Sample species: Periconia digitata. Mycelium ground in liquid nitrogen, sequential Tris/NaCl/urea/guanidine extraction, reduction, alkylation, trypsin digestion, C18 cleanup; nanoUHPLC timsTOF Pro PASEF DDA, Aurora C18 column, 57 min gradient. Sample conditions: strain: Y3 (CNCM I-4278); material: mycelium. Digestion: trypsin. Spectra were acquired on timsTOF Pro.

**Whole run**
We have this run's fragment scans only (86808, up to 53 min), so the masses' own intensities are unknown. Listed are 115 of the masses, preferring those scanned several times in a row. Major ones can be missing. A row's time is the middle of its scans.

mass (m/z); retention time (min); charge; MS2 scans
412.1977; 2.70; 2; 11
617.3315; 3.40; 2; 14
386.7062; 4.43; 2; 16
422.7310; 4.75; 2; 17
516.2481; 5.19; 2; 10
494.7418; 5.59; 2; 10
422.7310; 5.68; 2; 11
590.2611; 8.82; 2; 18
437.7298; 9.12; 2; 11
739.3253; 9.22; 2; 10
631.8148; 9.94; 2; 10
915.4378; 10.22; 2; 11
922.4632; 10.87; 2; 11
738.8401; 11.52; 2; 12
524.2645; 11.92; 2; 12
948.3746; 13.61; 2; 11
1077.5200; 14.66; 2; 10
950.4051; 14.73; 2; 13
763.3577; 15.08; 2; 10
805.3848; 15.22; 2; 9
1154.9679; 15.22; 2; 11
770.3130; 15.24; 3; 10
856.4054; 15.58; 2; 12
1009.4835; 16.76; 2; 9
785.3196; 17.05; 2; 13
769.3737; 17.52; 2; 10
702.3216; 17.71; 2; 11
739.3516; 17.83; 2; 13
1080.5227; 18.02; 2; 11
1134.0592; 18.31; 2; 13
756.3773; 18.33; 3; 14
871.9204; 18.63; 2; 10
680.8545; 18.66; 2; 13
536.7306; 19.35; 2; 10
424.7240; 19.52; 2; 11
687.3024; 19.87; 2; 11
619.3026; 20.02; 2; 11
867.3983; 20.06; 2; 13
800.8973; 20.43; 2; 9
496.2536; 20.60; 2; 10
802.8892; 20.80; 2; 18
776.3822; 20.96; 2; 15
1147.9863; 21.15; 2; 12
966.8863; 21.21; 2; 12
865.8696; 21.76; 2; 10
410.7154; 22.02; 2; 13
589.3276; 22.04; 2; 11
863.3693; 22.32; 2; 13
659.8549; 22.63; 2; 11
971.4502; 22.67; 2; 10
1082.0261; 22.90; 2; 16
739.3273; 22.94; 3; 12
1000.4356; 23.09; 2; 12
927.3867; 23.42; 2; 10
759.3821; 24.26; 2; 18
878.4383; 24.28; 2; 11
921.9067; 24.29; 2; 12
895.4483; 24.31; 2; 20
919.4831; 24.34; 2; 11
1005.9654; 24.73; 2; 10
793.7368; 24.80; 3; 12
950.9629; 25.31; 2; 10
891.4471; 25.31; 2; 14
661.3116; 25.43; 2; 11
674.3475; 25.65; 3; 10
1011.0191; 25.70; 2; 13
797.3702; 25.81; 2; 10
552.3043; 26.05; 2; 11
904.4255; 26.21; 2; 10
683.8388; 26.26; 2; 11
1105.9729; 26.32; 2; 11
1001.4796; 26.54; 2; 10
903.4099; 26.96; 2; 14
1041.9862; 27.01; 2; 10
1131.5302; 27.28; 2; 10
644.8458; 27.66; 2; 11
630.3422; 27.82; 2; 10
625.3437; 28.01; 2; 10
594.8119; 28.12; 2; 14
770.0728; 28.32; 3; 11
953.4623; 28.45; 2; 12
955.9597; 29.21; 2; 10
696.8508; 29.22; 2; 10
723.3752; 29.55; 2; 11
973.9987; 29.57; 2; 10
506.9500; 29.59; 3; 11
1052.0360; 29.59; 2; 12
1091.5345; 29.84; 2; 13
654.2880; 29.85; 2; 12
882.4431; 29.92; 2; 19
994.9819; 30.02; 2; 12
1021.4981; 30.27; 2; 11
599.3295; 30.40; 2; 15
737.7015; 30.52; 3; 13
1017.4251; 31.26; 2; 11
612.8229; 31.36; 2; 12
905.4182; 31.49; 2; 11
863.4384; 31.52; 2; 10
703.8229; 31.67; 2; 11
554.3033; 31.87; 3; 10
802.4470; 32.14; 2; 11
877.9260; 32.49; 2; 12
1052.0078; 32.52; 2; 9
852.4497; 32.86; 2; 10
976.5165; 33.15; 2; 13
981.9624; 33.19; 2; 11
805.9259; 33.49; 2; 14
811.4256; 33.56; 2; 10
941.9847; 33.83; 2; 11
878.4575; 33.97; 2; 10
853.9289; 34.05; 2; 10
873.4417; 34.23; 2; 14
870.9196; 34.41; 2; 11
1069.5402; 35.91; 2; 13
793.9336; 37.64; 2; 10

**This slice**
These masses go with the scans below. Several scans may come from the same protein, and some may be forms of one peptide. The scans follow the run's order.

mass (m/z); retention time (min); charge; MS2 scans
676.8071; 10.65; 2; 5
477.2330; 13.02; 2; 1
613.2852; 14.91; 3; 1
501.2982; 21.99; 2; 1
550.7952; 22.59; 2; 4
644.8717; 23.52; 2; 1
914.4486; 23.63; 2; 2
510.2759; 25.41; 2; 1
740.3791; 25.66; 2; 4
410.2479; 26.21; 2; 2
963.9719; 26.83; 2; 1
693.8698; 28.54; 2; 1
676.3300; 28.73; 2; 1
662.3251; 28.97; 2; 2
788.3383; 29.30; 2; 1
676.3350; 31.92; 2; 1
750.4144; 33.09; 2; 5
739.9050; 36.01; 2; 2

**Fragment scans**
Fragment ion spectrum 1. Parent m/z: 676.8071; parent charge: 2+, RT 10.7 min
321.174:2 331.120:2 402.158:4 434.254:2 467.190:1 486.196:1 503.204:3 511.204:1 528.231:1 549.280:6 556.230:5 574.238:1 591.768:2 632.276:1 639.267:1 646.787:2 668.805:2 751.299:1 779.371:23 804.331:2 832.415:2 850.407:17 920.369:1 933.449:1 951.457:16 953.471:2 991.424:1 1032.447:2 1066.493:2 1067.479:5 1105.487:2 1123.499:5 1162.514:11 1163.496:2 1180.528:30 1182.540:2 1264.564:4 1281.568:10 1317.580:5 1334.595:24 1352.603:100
Rank 1: ATGGDTATEDLSSK (confidence 0.99)
Protein: Coatomer subunit beta (PDIGIT_LOCUS931, A0A9W4U2C7)
Interpreted peaks: 1352.603 = precursor, 1180.528 = y12, 779.371 = y7, 850.407 = y8, 951.457 = y9, 1162.514 = y12-H2O, 1281.568 = y13, 549.280 = y5, 556.230 = b7-H2O, 1123.499 = y11, 402.158 = b5, 503.204 = b6, 331.120 = int. TGGD, 434.254 = y4, 1032.447 = b11, 1163.496 = y12-NH3, 1105.487 = y11-H2O, 321.174 = y3, 1066.493 = y10, 804.331 = b9, 574.238 = b7, 632.276 = y13-H2O^2, 933.449 = y9-H2O

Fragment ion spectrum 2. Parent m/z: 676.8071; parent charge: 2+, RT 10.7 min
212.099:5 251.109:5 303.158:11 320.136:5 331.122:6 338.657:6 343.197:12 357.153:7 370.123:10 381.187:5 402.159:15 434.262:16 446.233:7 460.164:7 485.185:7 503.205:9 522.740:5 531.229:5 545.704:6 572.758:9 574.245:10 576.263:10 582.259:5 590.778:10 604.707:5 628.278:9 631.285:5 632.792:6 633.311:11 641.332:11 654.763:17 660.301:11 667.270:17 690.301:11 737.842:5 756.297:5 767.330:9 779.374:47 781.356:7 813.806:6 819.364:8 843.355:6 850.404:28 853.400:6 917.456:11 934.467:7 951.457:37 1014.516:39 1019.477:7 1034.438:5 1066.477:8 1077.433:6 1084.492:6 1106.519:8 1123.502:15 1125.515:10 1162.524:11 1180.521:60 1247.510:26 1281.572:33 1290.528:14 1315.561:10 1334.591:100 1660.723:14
Same precursor as scan 1 and at about the same time. The peaks in common include scan 1's y4, y7, y8, y9, y10, y11, y12 and y13.
Rank 1: ATGGDTATEDLSSK (confidence 0.99)
Protein: Coatomer subunit beta (PDIGIT_LOCUS931, A0A9W4U2C7)
Interpreted peaks: 1180.521 = y12, 779.374 = y7, 951.457 = y9, 1281.572 = y13, 850.404 = y8, 434.262 = y4, 402.159 = b5, 1123.502 = y11, 1162.524 = y12-H2O, 574.245 = b7, 503.205 = b6, 1066.477 = y10, 331.122 = int. TGGD, 582.259 = y12-NH3^2, 381.187 = y7-H2O^2, 212.099 = b3-H2O

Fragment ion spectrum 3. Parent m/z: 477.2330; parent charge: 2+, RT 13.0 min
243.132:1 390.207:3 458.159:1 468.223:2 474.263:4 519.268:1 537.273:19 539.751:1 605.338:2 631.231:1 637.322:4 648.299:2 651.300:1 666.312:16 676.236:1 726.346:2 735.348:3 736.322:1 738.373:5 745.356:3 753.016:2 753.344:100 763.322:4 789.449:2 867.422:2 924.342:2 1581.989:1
Rank 1: SLSEFSQR (confidence 0.99)
Protein: Coatomer subunit beta (PDIGIT_LOCUS931, A0A9W4U2C7)
Interpreted peaks: 753.344 = y6, 537.273 = y4, 666.312 = y5, 735.348 = y6-H2O, 390.207 = y3, 468.223 = precursor-H2O^2, 648.299 = y5-H2O, 736.322 = y6-NH3, 651.300 = b6, 519.268 = y4-H2O

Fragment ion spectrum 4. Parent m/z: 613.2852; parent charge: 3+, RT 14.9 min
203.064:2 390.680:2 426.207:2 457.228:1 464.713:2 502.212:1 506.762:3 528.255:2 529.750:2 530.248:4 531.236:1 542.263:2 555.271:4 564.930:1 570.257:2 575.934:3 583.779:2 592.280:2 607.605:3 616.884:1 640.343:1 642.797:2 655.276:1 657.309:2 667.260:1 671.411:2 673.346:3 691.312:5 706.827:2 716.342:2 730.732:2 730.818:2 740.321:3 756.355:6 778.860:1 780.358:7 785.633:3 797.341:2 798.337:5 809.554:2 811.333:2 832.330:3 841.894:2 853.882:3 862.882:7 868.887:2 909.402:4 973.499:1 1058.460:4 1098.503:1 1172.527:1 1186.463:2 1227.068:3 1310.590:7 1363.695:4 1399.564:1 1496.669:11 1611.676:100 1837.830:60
Rank 1: LLDDASEGKEPEQVNGH (confidence 0.99)
Protein: Coatomer subunit beta (PDIGIT_LOCUS931, A0A9W4U2C7)
Interpreted peaks: 1611.676 = y15, 1496.669 = y14, 1310.590 = y12, 862.882 = y16^2, 780.358 = y7, 756.355 = b14^2, 691.312 = y13^2, 909.402 = y8, 607.605 = precursor-NH3^3, 853.882 = y16-H2O^2, 740.321 = y14-NH3^2, 706.827 = b13^2, 390.680 = y7^2, 529.750 = b10^2, 642.797 = b12^2, 841.894 = b16^2, 426.207 = y4, 797.341 = y15-H2O^2, 528.255 = b5, 457.228 = b4

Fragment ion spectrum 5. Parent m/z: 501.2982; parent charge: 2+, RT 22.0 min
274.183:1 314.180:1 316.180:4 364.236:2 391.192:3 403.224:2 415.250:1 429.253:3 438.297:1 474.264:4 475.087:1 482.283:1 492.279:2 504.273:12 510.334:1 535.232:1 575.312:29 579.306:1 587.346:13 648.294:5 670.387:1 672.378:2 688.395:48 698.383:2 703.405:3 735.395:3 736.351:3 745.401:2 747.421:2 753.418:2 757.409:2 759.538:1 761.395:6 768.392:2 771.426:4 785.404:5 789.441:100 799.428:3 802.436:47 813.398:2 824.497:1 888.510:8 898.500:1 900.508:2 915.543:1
Rank 1: LVTTLAEVR (confidence 0.99)
Protein: Coatomer subunit beta (PDIGIT_LOCUS931, A0A9W4U2C7)
Interpreted peaks: 789.441 = y7, 688.395 = y6, 587.346 = y5, 888.510 = y8, 771.426 = y7-H2O, 474.264 = y4, 403.224 = y3, 670.387 = y6-H2O, 415.250 = b4, 274.183 = y2

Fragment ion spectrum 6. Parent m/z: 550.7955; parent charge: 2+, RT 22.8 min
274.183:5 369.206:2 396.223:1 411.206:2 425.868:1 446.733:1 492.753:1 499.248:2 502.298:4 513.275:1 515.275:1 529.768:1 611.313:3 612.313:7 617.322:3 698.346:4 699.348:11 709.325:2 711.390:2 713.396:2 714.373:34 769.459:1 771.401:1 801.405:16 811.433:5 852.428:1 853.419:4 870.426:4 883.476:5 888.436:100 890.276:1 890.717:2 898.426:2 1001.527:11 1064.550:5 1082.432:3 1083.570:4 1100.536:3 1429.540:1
Rank 1: VLSSPDLDVR (confidence 0.99)
Protein: Coatomer subunit beta (PDIGIT_LOCUS931, A0A9W4U2C7)
Interpreted peaks: 888.436 = y8, 714.373 = y6, 801.405 = y7, 1001.527 = y9, 274.183 = y2, 870.426 = y8-H2O, 502.298 = y4, 617.322 = y5, 492.753 = y9-NH3^2

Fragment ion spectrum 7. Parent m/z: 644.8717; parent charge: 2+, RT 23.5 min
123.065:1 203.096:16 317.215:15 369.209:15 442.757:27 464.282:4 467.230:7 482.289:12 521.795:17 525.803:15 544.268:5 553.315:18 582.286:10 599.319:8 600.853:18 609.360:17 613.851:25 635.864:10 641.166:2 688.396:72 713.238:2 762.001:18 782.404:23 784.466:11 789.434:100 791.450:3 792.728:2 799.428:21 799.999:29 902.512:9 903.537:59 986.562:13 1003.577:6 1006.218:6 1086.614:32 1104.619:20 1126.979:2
Rank 1: ALTTLTSNAVAVK (confidence 0.99)
Protein: Coatomer subunit beta (PDIGIT_LOCUS931, A0A9W4U2C7)
Interpreted peaks: 789.434 = y8, 688.396 = b7, 1086.614 = y11-H2O, 442.757 = y9-H2O^2, 1104.619 = y11, 600.853 = y12-NH3^2, 609.360 = y12^2, 369.209 = b4-H2O, 317.215 = y3, 986.562 = y10-NH3, 482.289 = b5-H2O, 635.864 = precursor-H2O^2, 1003.577 = y10

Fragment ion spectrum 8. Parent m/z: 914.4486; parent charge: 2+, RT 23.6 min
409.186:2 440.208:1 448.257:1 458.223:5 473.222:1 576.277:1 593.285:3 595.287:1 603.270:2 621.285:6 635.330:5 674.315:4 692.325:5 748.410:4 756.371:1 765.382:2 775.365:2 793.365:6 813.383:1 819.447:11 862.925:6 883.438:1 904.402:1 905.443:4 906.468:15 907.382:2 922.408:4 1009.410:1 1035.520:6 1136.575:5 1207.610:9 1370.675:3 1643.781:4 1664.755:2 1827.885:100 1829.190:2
Rank 1: LADGTYATESALTSSAAAK (confidence 0.99)
Protein: Coatomer subunit beta (PDIGIT_LOCUS931, A0A9W4U2C7)
Interpreted peaks: 1827.885 = precursor, 906.468 = y10, 819.447 = y9, 1207.610 = y13, 621.285 = b6, 1035.520 = y11, 793.365 = b8, 458.223 = b5, 635.330 = y7, 1136.575 = y12, 692.325 = b7, 674.315 = b7-H2O, 748.410 = y8, 1643.781 = y17, 905.443 = precursor-H2O^2, 922.408 = b9, 1370.675 = y14, 603.270 = b6-H2O, 775.365 = b8-H2O, 756.371 = y16-NH3^2, 440.208 = b5-H2O, 904.402 = b9-H2O, 813.383 = y17-H2O^2

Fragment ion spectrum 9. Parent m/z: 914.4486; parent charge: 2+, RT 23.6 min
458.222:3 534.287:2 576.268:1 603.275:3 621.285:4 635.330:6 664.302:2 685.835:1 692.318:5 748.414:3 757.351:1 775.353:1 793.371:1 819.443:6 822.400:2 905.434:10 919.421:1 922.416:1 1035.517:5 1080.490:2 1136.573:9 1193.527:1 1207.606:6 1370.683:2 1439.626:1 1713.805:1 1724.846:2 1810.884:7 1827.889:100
Same precursor as scan 8 and at about the same time. Recurring here: that scan's b9, y7, y8, y9, y11, y12, y13 and y14.
Rank 1: LADGTYATESALTSSAAAK (confidence 0.99)
Protein: Coatomer subunit beta (PDIGIT_LOCUS931, A0A9W4U2C7)
Interpreted peaks: 1827.889 = precursor, 905.434 = precursor-H2O^2, 1136.573 = y12, 1207.606 = y13, 635.330 = y7, 819.443 = y9, 1035.517 = y11, 692.318 = b7, 621.285 = b6, 458.222 = b5, 748.414 = y8, 603.275 = b6-H2O, 1370.683 = y14, 534.287 = y6, 1080.490 = b11, 822.400 = y17^2, 775.353 = b8-H2O, 922.416 = b9, 685.835 = y14^2, 793.371 = b8

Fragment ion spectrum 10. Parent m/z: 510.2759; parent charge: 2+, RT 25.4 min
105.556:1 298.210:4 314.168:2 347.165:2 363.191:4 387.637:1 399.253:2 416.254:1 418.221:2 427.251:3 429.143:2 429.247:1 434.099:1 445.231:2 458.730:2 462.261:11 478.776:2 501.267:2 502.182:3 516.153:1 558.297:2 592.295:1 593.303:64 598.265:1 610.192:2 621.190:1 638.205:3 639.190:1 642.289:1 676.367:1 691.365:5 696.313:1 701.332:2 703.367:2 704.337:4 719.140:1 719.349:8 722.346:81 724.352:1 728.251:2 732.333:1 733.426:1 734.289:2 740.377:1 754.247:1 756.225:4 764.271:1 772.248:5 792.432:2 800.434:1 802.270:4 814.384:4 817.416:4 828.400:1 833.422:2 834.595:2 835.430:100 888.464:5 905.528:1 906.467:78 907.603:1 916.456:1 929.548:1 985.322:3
Rank 1: IALEMVTSR (confidence 0.99)
Protein: Coatomer subunit beta (PDIGIT_LOCUS931, A0A9W4U2C7)
Interpreted peaks: 835.430 = y7, 722.346 = y6, 906.467 = y8, 593.303 = y5, 462.261 = y4, 888.464 = y8-H2O, 704.337 = y6-H2O, 363.191 = y3, 298.210 = b3, 817.416 = y7-H2O, 427.251 = b4, 501.267 = precursor-H2O^2, 418.221 = y7^2, 445.231 = y8-NH3^2, 314.168 = int. ALE, 558.297 = b5

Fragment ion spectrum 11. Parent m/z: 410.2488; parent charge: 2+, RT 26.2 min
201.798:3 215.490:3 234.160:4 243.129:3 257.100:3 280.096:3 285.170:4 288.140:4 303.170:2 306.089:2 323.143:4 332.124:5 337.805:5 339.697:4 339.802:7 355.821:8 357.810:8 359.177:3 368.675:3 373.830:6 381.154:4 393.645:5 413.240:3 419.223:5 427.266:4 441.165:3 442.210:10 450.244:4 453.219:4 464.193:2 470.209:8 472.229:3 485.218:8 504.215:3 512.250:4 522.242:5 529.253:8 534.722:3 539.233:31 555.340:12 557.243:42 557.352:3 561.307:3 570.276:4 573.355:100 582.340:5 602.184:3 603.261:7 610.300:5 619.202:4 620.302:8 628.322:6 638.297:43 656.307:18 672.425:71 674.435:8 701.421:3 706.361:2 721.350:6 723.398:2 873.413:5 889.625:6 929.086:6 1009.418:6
Rank 1: FVELAIK (confidence 0.65)
Protein: Coatomer subunit beta (PDIGIT_LOCUS931, A0A9W4U2C7), if the peptide is right
Interpreted peaks: 573.355 = y5, 672.425 = y6, 555.340 = y5-H2O, 413.240 = int. VELA

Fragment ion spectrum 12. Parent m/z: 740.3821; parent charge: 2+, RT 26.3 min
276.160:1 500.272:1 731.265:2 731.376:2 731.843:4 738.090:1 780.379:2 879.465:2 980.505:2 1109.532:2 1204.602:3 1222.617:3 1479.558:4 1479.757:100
Rank 1: KELETVFLEDTR (confidence 0.90)
Protein: Coatomer subunit beta (PDIGIT_LOCUS931, A0A9W4U2C7)
Interpreted peaks: 1479.757 = precursor, 1222.617 = y10, 1204.602 = b10, 780.379 = y6, 731.376 = precursor-H2O^2, 1109.532 = y9, 879.465 = y7, 980.505 = y8, 500.272 = b4, 276.160 = y2

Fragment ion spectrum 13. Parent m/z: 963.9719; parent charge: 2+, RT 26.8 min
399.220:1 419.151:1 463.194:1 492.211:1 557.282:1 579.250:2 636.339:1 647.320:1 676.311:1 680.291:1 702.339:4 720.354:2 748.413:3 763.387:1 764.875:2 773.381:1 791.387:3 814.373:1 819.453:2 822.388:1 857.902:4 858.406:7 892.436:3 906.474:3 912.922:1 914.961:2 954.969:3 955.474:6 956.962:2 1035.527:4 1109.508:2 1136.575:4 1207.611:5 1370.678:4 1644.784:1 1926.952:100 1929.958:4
Relative to scan 8, the neutral mass is about 99.05 Da heavier. The peaks in common include that scan's y8, y9, y10, y11, y12, y13 and y14. Moved by the same mass: scan 8's b7 to 791.387 (b8 here).
Rank 1: VLADGTYATESALTSSAAAK (confidence 0.99)
Protein: Coatomer subunit beta (PDIGIT_LOCUS931, A0A9W4U2C7)
Interpreted peaks: 1926.952 = precursor, 858.406 = y18^2 M+1, 955.474 = precursor-NH3^2, 1207.611 = y13, 1035.527 = y11, 1136.575 = y12, 702.339 = b7-H2O, 857.902 = y18^2, 1370.678 = y14, 748.413 = y8, 892.436 = b9, 954.969 = precursor-H2O^2, 791.387 = b8, 906.474 = y10, 764.875 = y16^2, 819.453 = y9, 720.354 = b7, 822.388 = y17^2, 399.220 = b4, 773.381 = b8-H2O

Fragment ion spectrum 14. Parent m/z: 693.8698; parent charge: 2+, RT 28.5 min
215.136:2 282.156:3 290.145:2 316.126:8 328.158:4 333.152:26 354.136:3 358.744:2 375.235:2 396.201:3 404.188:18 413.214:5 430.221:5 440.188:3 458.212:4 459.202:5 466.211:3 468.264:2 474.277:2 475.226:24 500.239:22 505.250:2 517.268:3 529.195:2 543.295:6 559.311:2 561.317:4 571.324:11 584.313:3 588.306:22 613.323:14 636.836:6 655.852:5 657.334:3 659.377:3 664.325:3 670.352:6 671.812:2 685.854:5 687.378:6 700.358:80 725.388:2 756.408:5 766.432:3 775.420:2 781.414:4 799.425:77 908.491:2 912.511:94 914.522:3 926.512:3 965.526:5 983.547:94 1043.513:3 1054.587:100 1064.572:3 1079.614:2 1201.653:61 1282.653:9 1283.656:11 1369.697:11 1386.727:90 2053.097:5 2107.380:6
Rank 1: NAFAALVSISHEK (confidence 0.99)
Protein: Coatomer subunit beta (PDIGIT_LOCUS931, A0A9W4U2C7)
Interpreted peaks: 1054.587 = y10, 983.547 = y9, 912.511 = y8, 1386.727 = precursor, 700.358 = y6, 799.425 = y7, 1201.653 = y11, 333.152 = b3, 475.226 = b5, 588.306 = b6, 500.239 = y4, 404.188 = b4, 613.323 = y5, 316.126 = b3-NH3, 687.378 = b7, 670.352 = b7-NH3, 636.836 = y12^2, 413.214 = y3, 756.408 = b8-H2O, 965.526 = y9-H2O, 781.414 = y7-H2O, 354.136 = int. SHE

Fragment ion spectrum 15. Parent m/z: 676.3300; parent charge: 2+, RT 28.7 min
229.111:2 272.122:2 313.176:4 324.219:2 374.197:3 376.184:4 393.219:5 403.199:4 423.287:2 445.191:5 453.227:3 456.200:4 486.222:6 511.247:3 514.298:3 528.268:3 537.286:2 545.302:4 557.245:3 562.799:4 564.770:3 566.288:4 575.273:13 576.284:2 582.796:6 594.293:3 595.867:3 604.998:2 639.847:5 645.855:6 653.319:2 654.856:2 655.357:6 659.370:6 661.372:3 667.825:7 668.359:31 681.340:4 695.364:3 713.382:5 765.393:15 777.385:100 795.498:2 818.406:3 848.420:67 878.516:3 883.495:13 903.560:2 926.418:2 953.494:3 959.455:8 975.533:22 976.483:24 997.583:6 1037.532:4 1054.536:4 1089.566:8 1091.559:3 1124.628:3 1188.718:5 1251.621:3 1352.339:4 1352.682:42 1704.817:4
Rank 1: FDLQAPNEYVR (confidence 0.99)
Protein: Coatomer subunit beta (PDIGIT_LOCUS931, A0A9W4U2C7)
Interpreted peaks: 777.385 = y6, 848.420 = y7, 976.483 = y8, 575.273 = b5, 1089.566 = y9, 959.455 = y8-NH3, 667.825 = precursor-NH3^2, 376.184 = b3, 566.288 = y4

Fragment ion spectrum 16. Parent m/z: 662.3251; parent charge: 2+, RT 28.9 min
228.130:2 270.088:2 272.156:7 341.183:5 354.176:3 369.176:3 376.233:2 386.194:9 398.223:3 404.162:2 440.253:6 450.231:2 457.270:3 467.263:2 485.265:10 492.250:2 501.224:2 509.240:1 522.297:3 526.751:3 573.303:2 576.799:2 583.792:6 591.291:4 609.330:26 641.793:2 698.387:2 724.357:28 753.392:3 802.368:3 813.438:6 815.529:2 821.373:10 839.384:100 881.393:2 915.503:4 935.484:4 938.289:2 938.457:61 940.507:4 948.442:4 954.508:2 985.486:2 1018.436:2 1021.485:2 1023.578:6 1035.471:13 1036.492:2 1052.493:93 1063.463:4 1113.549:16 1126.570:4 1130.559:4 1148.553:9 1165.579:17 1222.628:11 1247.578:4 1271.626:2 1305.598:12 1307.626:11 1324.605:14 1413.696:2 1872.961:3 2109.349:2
Rank 1: SAINVDDSFSIR (confidence 0.99)
Protein: Coatomer subunit beta (PDIGIT_LOCUS931, A0A9W4U2C7)
Interpreted peaks: 839.384 = y7, 1052.493 = y9, 938.457 = y8, 724.357 = y6, 609.330 = y5, 1165.579 = y10, 1035.471 = y9-NH3, 485.265 = b5, 821.373 = y7-H2O, 386.194 = b4, 1148.553 = y10-NH3, 272.156 = b3, 522.297 = y4, 369.176 = b4-NH3, 526.751 = y9^2, 457.270 = a5, 1018.436 = b10-H2O, 467.263 = b5-H2O

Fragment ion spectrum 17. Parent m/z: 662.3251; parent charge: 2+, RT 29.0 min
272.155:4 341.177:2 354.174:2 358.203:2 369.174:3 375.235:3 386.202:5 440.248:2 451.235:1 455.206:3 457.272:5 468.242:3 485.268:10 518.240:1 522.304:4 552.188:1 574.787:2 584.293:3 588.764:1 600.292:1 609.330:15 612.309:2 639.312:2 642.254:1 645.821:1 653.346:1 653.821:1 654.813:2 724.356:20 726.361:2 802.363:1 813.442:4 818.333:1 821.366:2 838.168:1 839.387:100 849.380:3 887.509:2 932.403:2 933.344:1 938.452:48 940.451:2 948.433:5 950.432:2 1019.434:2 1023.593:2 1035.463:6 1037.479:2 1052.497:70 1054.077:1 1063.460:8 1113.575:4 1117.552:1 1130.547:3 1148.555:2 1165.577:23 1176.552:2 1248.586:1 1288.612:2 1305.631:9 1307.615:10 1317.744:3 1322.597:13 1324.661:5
The same precursor as scan 16 and at about the same time. Recurring here: scan 16's b5, y4, y5, y6, y7, y8, y9 and y10.
Rank 1: SAINVDDSFSIR (confidence 0.99)
Protein: Coatomer subunit beta (PDIGIT_LOCUS931, A0A9W4U2C7)
Interpreted peaks: 839.387 = y7, 1052.497 = y9, 938.452 = y8, 1165.577 = y10, 724.356 = y6, 609.330 = y5, 485.268 = b5, 1035.463 = y9-NH3, 457.272 = a5, 386.202 = b4, 522.304 = y4, 369.174 = b4-NH3, 468.242 = b5-NH3, 375.235 = y3, 821.366 = y7-H2O, 1148.555 = y10-NH3, 358.203 = y3-NH3, 932.403 = b9-NH3, 574.787 = y10-NH3^2, 1019.434 = b10-NH3, 354.174 = y6-NH3^2, 802.363 = b8, 653.821 = precursor-NH3^2, 600.292 = b6, 518.240 = y9-NH3^2

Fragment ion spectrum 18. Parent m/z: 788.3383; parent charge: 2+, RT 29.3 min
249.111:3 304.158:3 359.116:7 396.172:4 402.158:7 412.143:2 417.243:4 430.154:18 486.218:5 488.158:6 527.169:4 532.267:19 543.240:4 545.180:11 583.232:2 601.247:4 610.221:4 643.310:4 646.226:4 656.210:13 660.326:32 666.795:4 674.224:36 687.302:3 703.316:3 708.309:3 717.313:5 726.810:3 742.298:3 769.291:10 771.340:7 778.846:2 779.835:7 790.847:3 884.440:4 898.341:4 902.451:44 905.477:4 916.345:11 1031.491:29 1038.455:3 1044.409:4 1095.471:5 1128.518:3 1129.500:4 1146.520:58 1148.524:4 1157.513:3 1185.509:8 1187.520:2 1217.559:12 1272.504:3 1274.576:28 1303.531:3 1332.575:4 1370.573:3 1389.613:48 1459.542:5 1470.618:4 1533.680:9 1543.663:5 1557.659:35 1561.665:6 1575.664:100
Rank 1: DADGADEIEQDLER (confidence 0.99)
Protein: Coatomer subunit beta (PDIGIT_LOCUS931, A0A9W4U2C7)
Interpreted peaks: 1575.664 = precursor, 1146.520 = y9, 1389.613 = y12, 902.451 = y7, 674.224 = b7, 660.326 = y5, 1031.491 = y8, 1274.576 = y11, 532.267 = y4, 430.154 = b5, 656.210 = b7-H2O, 1217.559 = y10, 545.180 = b6, 916.345 = b9, 769.291 = b8-H2O, 359.116 = b4, 402.158 = a5, 486.218 = int. IEQD, 1044.409 = b10, 417.243 = y3, 527.169 = b6-H2O, 646.226 = a7, 898.341 = b9-H2O, 884.440 = y7-H2O, 1129.500 = y9-NH3, 1272.504 = b12, 1128.518 = y9-H2O, 304.158 = y2, 412.143 = b5-H2O

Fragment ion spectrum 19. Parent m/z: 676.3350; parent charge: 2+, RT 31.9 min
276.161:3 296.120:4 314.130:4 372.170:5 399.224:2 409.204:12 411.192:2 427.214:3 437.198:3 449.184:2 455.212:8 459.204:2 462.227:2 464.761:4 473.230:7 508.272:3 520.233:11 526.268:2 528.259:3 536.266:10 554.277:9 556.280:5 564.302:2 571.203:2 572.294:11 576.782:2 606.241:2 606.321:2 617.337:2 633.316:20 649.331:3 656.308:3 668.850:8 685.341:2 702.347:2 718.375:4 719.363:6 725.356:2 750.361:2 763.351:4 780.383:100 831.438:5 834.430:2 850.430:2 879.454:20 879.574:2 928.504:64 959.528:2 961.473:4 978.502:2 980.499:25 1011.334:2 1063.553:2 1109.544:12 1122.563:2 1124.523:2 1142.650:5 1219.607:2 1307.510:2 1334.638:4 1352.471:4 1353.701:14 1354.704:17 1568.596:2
Relative to scan 12, the neutral mass is about 128.09 Da lighter. Recurring here: that scan's y2, y6, y7, y8 and y9. Shifted by that mass: scan 12's b4 to 372.170 (b3 here).
Rank 1: ELETVFLEDTR (confidence 0.99)
Protein: Coatomer subunit beta (PDIGIT_LOCUS931, A0A9W4U2C7)
Interpreted peaks: 780.383 = y6, 980.499 = y8, 633.316 = y5, 879.454 = y7, 1109.544 = y9, 520.233 = y4, 572.294 = b5, 554.277 = b5-H2O, 455.212 = b4-H2O, 473.230 = b4, 719.363 = b6, 372.170 = b3, 763.351 = y6-NH3, 961.473 = b8, 276.161 = y2, 459.204 = int. LEDT

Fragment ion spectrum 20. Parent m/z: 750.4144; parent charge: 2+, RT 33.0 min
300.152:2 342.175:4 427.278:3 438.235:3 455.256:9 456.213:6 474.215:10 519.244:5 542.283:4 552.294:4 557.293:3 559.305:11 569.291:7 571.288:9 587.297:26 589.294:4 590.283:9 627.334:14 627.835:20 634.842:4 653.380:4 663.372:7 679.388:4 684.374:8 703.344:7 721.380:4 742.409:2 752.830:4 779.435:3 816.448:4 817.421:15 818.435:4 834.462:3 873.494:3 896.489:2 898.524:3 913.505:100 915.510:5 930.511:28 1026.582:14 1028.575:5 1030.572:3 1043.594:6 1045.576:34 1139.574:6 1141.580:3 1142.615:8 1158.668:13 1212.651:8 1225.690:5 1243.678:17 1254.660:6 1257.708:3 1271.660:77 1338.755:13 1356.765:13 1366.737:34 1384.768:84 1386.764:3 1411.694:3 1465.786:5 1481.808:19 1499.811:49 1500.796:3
Rank 1: SSLGEIPILASEQR (confidence 0.90)
Protein: Coatomer subunit beta (PDIGIT_LOCUS931, A0A9W4U2C7)
Interpreted peaks: 913.505 = y8, 587.297 = b6, 1026.582 = y9, 559.305 = a6, 474.215 = b5, 590.283 = y5, 1212.651 = y11, 663.372 = y12^2, 569.291 = b6-H2O, 519.244 = y4, 816.448 = y7, 300.152 = int. LGE

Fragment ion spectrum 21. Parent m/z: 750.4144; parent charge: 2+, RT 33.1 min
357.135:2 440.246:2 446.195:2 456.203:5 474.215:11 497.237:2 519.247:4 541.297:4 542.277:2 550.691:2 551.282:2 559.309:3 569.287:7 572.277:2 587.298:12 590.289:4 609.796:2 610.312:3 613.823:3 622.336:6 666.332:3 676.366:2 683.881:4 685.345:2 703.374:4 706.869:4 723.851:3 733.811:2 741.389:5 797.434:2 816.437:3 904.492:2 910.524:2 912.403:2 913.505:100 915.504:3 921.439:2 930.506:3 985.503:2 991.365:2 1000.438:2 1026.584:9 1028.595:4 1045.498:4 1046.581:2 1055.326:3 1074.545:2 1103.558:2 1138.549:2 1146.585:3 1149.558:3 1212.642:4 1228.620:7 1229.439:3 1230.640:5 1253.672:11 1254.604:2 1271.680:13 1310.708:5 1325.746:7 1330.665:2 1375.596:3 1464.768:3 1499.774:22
The same precursor as scan 20 and at about the same time. Recurring here: scan 20's b5, b6, y4, y5, y8, y9 and y11.
Rank 1: SSLGEIPILASEQR (confidence 0.90)
Protein: Coatomer subunit beta (PDIGIT_LOCUS931, A0A9W4U2C7)
Interpreted peaks: 913.505 = y8, 587.298 = b6, 474.215 = b5, 1026.584 = y9, 569.287 = b6-H2O, 1325.746 = y12, 456.203 = b5-H2O, 741.389 = precursor-H2O^2, 703.374 = y6, 519.247 = y4, 1212.642 = y11, 590.289 = y5, 666.332 = b7-H2O, 797.434 = b8, 910.524 = b9, 572.277 = y5-H2O

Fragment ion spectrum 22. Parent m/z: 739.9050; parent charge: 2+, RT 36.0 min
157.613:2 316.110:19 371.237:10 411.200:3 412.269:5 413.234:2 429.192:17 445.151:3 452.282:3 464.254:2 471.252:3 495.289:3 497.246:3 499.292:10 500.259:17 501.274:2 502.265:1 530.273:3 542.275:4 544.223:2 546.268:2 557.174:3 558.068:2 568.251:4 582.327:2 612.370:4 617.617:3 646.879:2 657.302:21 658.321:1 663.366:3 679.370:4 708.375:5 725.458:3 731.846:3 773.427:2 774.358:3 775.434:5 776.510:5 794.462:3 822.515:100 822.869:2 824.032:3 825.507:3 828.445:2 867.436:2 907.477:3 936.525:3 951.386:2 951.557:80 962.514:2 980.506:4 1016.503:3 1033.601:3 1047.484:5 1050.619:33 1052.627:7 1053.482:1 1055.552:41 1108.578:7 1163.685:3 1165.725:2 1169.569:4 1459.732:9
Rank 1: DAELVEPLLQPVR (confidence 0.99)
Protein: Coatomer subunit beta (PDIGIT_LOCUS931, A0A9W4U2C7)
Interpreted peaks: 822.515 = y7, 951.557 = y8, 1050.619 = y9, 657.302 = b6, 316.110 = b3, 429.192 = b4, 499.292 = y4, 371.237 = y3, 1108.578 = b10, 612.370 = y5, 980.506 = b9, 1033.601 = y9-NH3, 725.458 = y6, 452.282 = int. PLLQ, 867.436 = b8, 413.234 = int. AELV, 646.879 = y11^2, 962.514 = b9-H2O

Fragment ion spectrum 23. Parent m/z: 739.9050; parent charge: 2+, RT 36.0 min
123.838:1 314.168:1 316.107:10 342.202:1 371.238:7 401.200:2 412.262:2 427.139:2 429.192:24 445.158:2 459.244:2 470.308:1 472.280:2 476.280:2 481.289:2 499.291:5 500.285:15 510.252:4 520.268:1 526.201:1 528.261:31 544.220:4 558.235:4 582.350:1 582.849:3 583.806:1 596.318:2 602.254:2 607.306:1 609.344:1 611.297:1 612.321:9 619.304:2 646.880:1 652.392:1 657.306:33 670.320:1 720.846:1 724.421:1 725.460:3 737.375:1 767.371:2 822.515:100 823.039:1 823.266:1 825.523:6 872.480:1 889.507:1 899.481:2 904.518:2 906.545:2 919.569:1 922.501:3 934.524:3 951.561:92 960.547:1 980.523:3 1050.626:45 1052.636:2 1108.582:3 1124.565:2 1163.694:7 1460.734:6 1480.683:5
The same precursor as scan 22 and at about the same time. Recurring here: that scan's b10, y3, y4, y6, y7, y8, y9 and y11^2.
Rank 1: DAELVEPLLQPVR (confidence 0.99)
Protein: Coatomer subunit beta (PDIGIT_LOCUS931, A0A9W4U2C7)
Interpreted peaks: 822.515 = y7, 951.561 = y8, 1050.626 = y9, 657.306 = b6, 528.261 = b5, 429.192 = b4, 316.107 = b3, 371.238 = y3, 1163.694 = y10, 499.291 = y4, 510.252 = b5-H2O, 725.460 = y6, 980.523 = b9, 1108.582 = b10, 934.524 = y8-NH3, 476.280 = y8^2, 401.200 = a4, 314.168 = int. AEL, 582.350 = y10^2, 646.880 = y11^2, 342.202 = int. ELV

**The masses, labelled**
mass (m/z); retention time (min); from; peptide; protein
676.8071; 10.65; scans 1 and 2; ATGGDTATEDLSSK; Coatomer subunit beta (A0A9W4U2C7)
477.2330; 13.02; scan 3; SLSEFSQR; Coatomer subunit beta (A0A9W4U2C7)
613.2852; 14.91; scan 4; LLDDASEGKEPEQVNGH; Coatomer subunit beta (A0A9W4U2C7)
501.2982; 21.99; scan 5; LVTTLAEVR; Coatomer subunit beta (A0A9W4U2C7)
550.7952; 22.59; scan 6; VLSSPDLDVR; Coatomer subunit beta (A0A9W4U2C7)
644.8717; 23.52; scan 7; ALTTLTSNAVAVK; Coatomer subunit beta (A0A9W4U2C7)
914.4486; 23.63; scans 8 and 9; LADGTYATESALTSSAAAK; Coatomer subunit beta (A0A9W4U2C7)
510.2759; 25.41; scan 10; IALEMVTSR; Coatomer subunit beta (A0A9W4U2C7)
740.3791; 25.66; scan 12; KELETVFLEDTR; Coatomer subunit beta (A0A9W4U2C7)
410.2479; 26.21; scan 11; FVELAIK (uncertain); Coatomer subunit beta (A0A9W4U2C7), if the peptide is right
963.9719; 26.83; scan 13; VLADGTYATESALTSSAAAK; Coatomer subunit beta (A0A9W4U2C7)
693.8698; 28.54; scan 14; NAFAALVSISHEK; Coatomer subunit beta (A0A9W4U2C7)
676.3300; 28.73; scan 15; FDLQAPNEYVR; Coatomer subunit beta (A0A9W4U2C7)
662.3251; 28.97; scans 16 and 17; SAINVDDSFSIR; Coatomer subunit beta (A0A9W4U2C7)
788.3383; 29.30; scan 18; DADGADEIEQDLER; Coatomer subunit beta (A0A9W4U2C7)
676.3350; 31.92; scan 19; ELETVFLEDTR; Coatomer subunit beta (A0A9W4U2C7)
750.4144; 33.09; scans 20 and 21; SSLGEIPILASEQR; Coatomer subunit beta (A0A9W4U2C7)
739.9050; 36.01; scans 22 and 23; DAELVEPLLQPVR; Coatomer subunit beta (A0A9W4U2C7)

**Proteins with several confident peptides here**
- Scans 1, 2, 3, 4, 5, 6, 7, 8, 9, 10, 12, 13, 14, 15, 16, 17, 18, 19, 20, 21, 22 and 23: 17 peptides of Coatomer subunit beta (PDIGIT_LOCUS931, A0A9W4U2C7). These scans cover residues 107-117, 129-141, 192-204, 267-279, 326-335, 341-349, 440-448, 479-509, 520-539, 630-649, 674-685 and 691-718 of its 952 residues. Scan 11 may belong here too.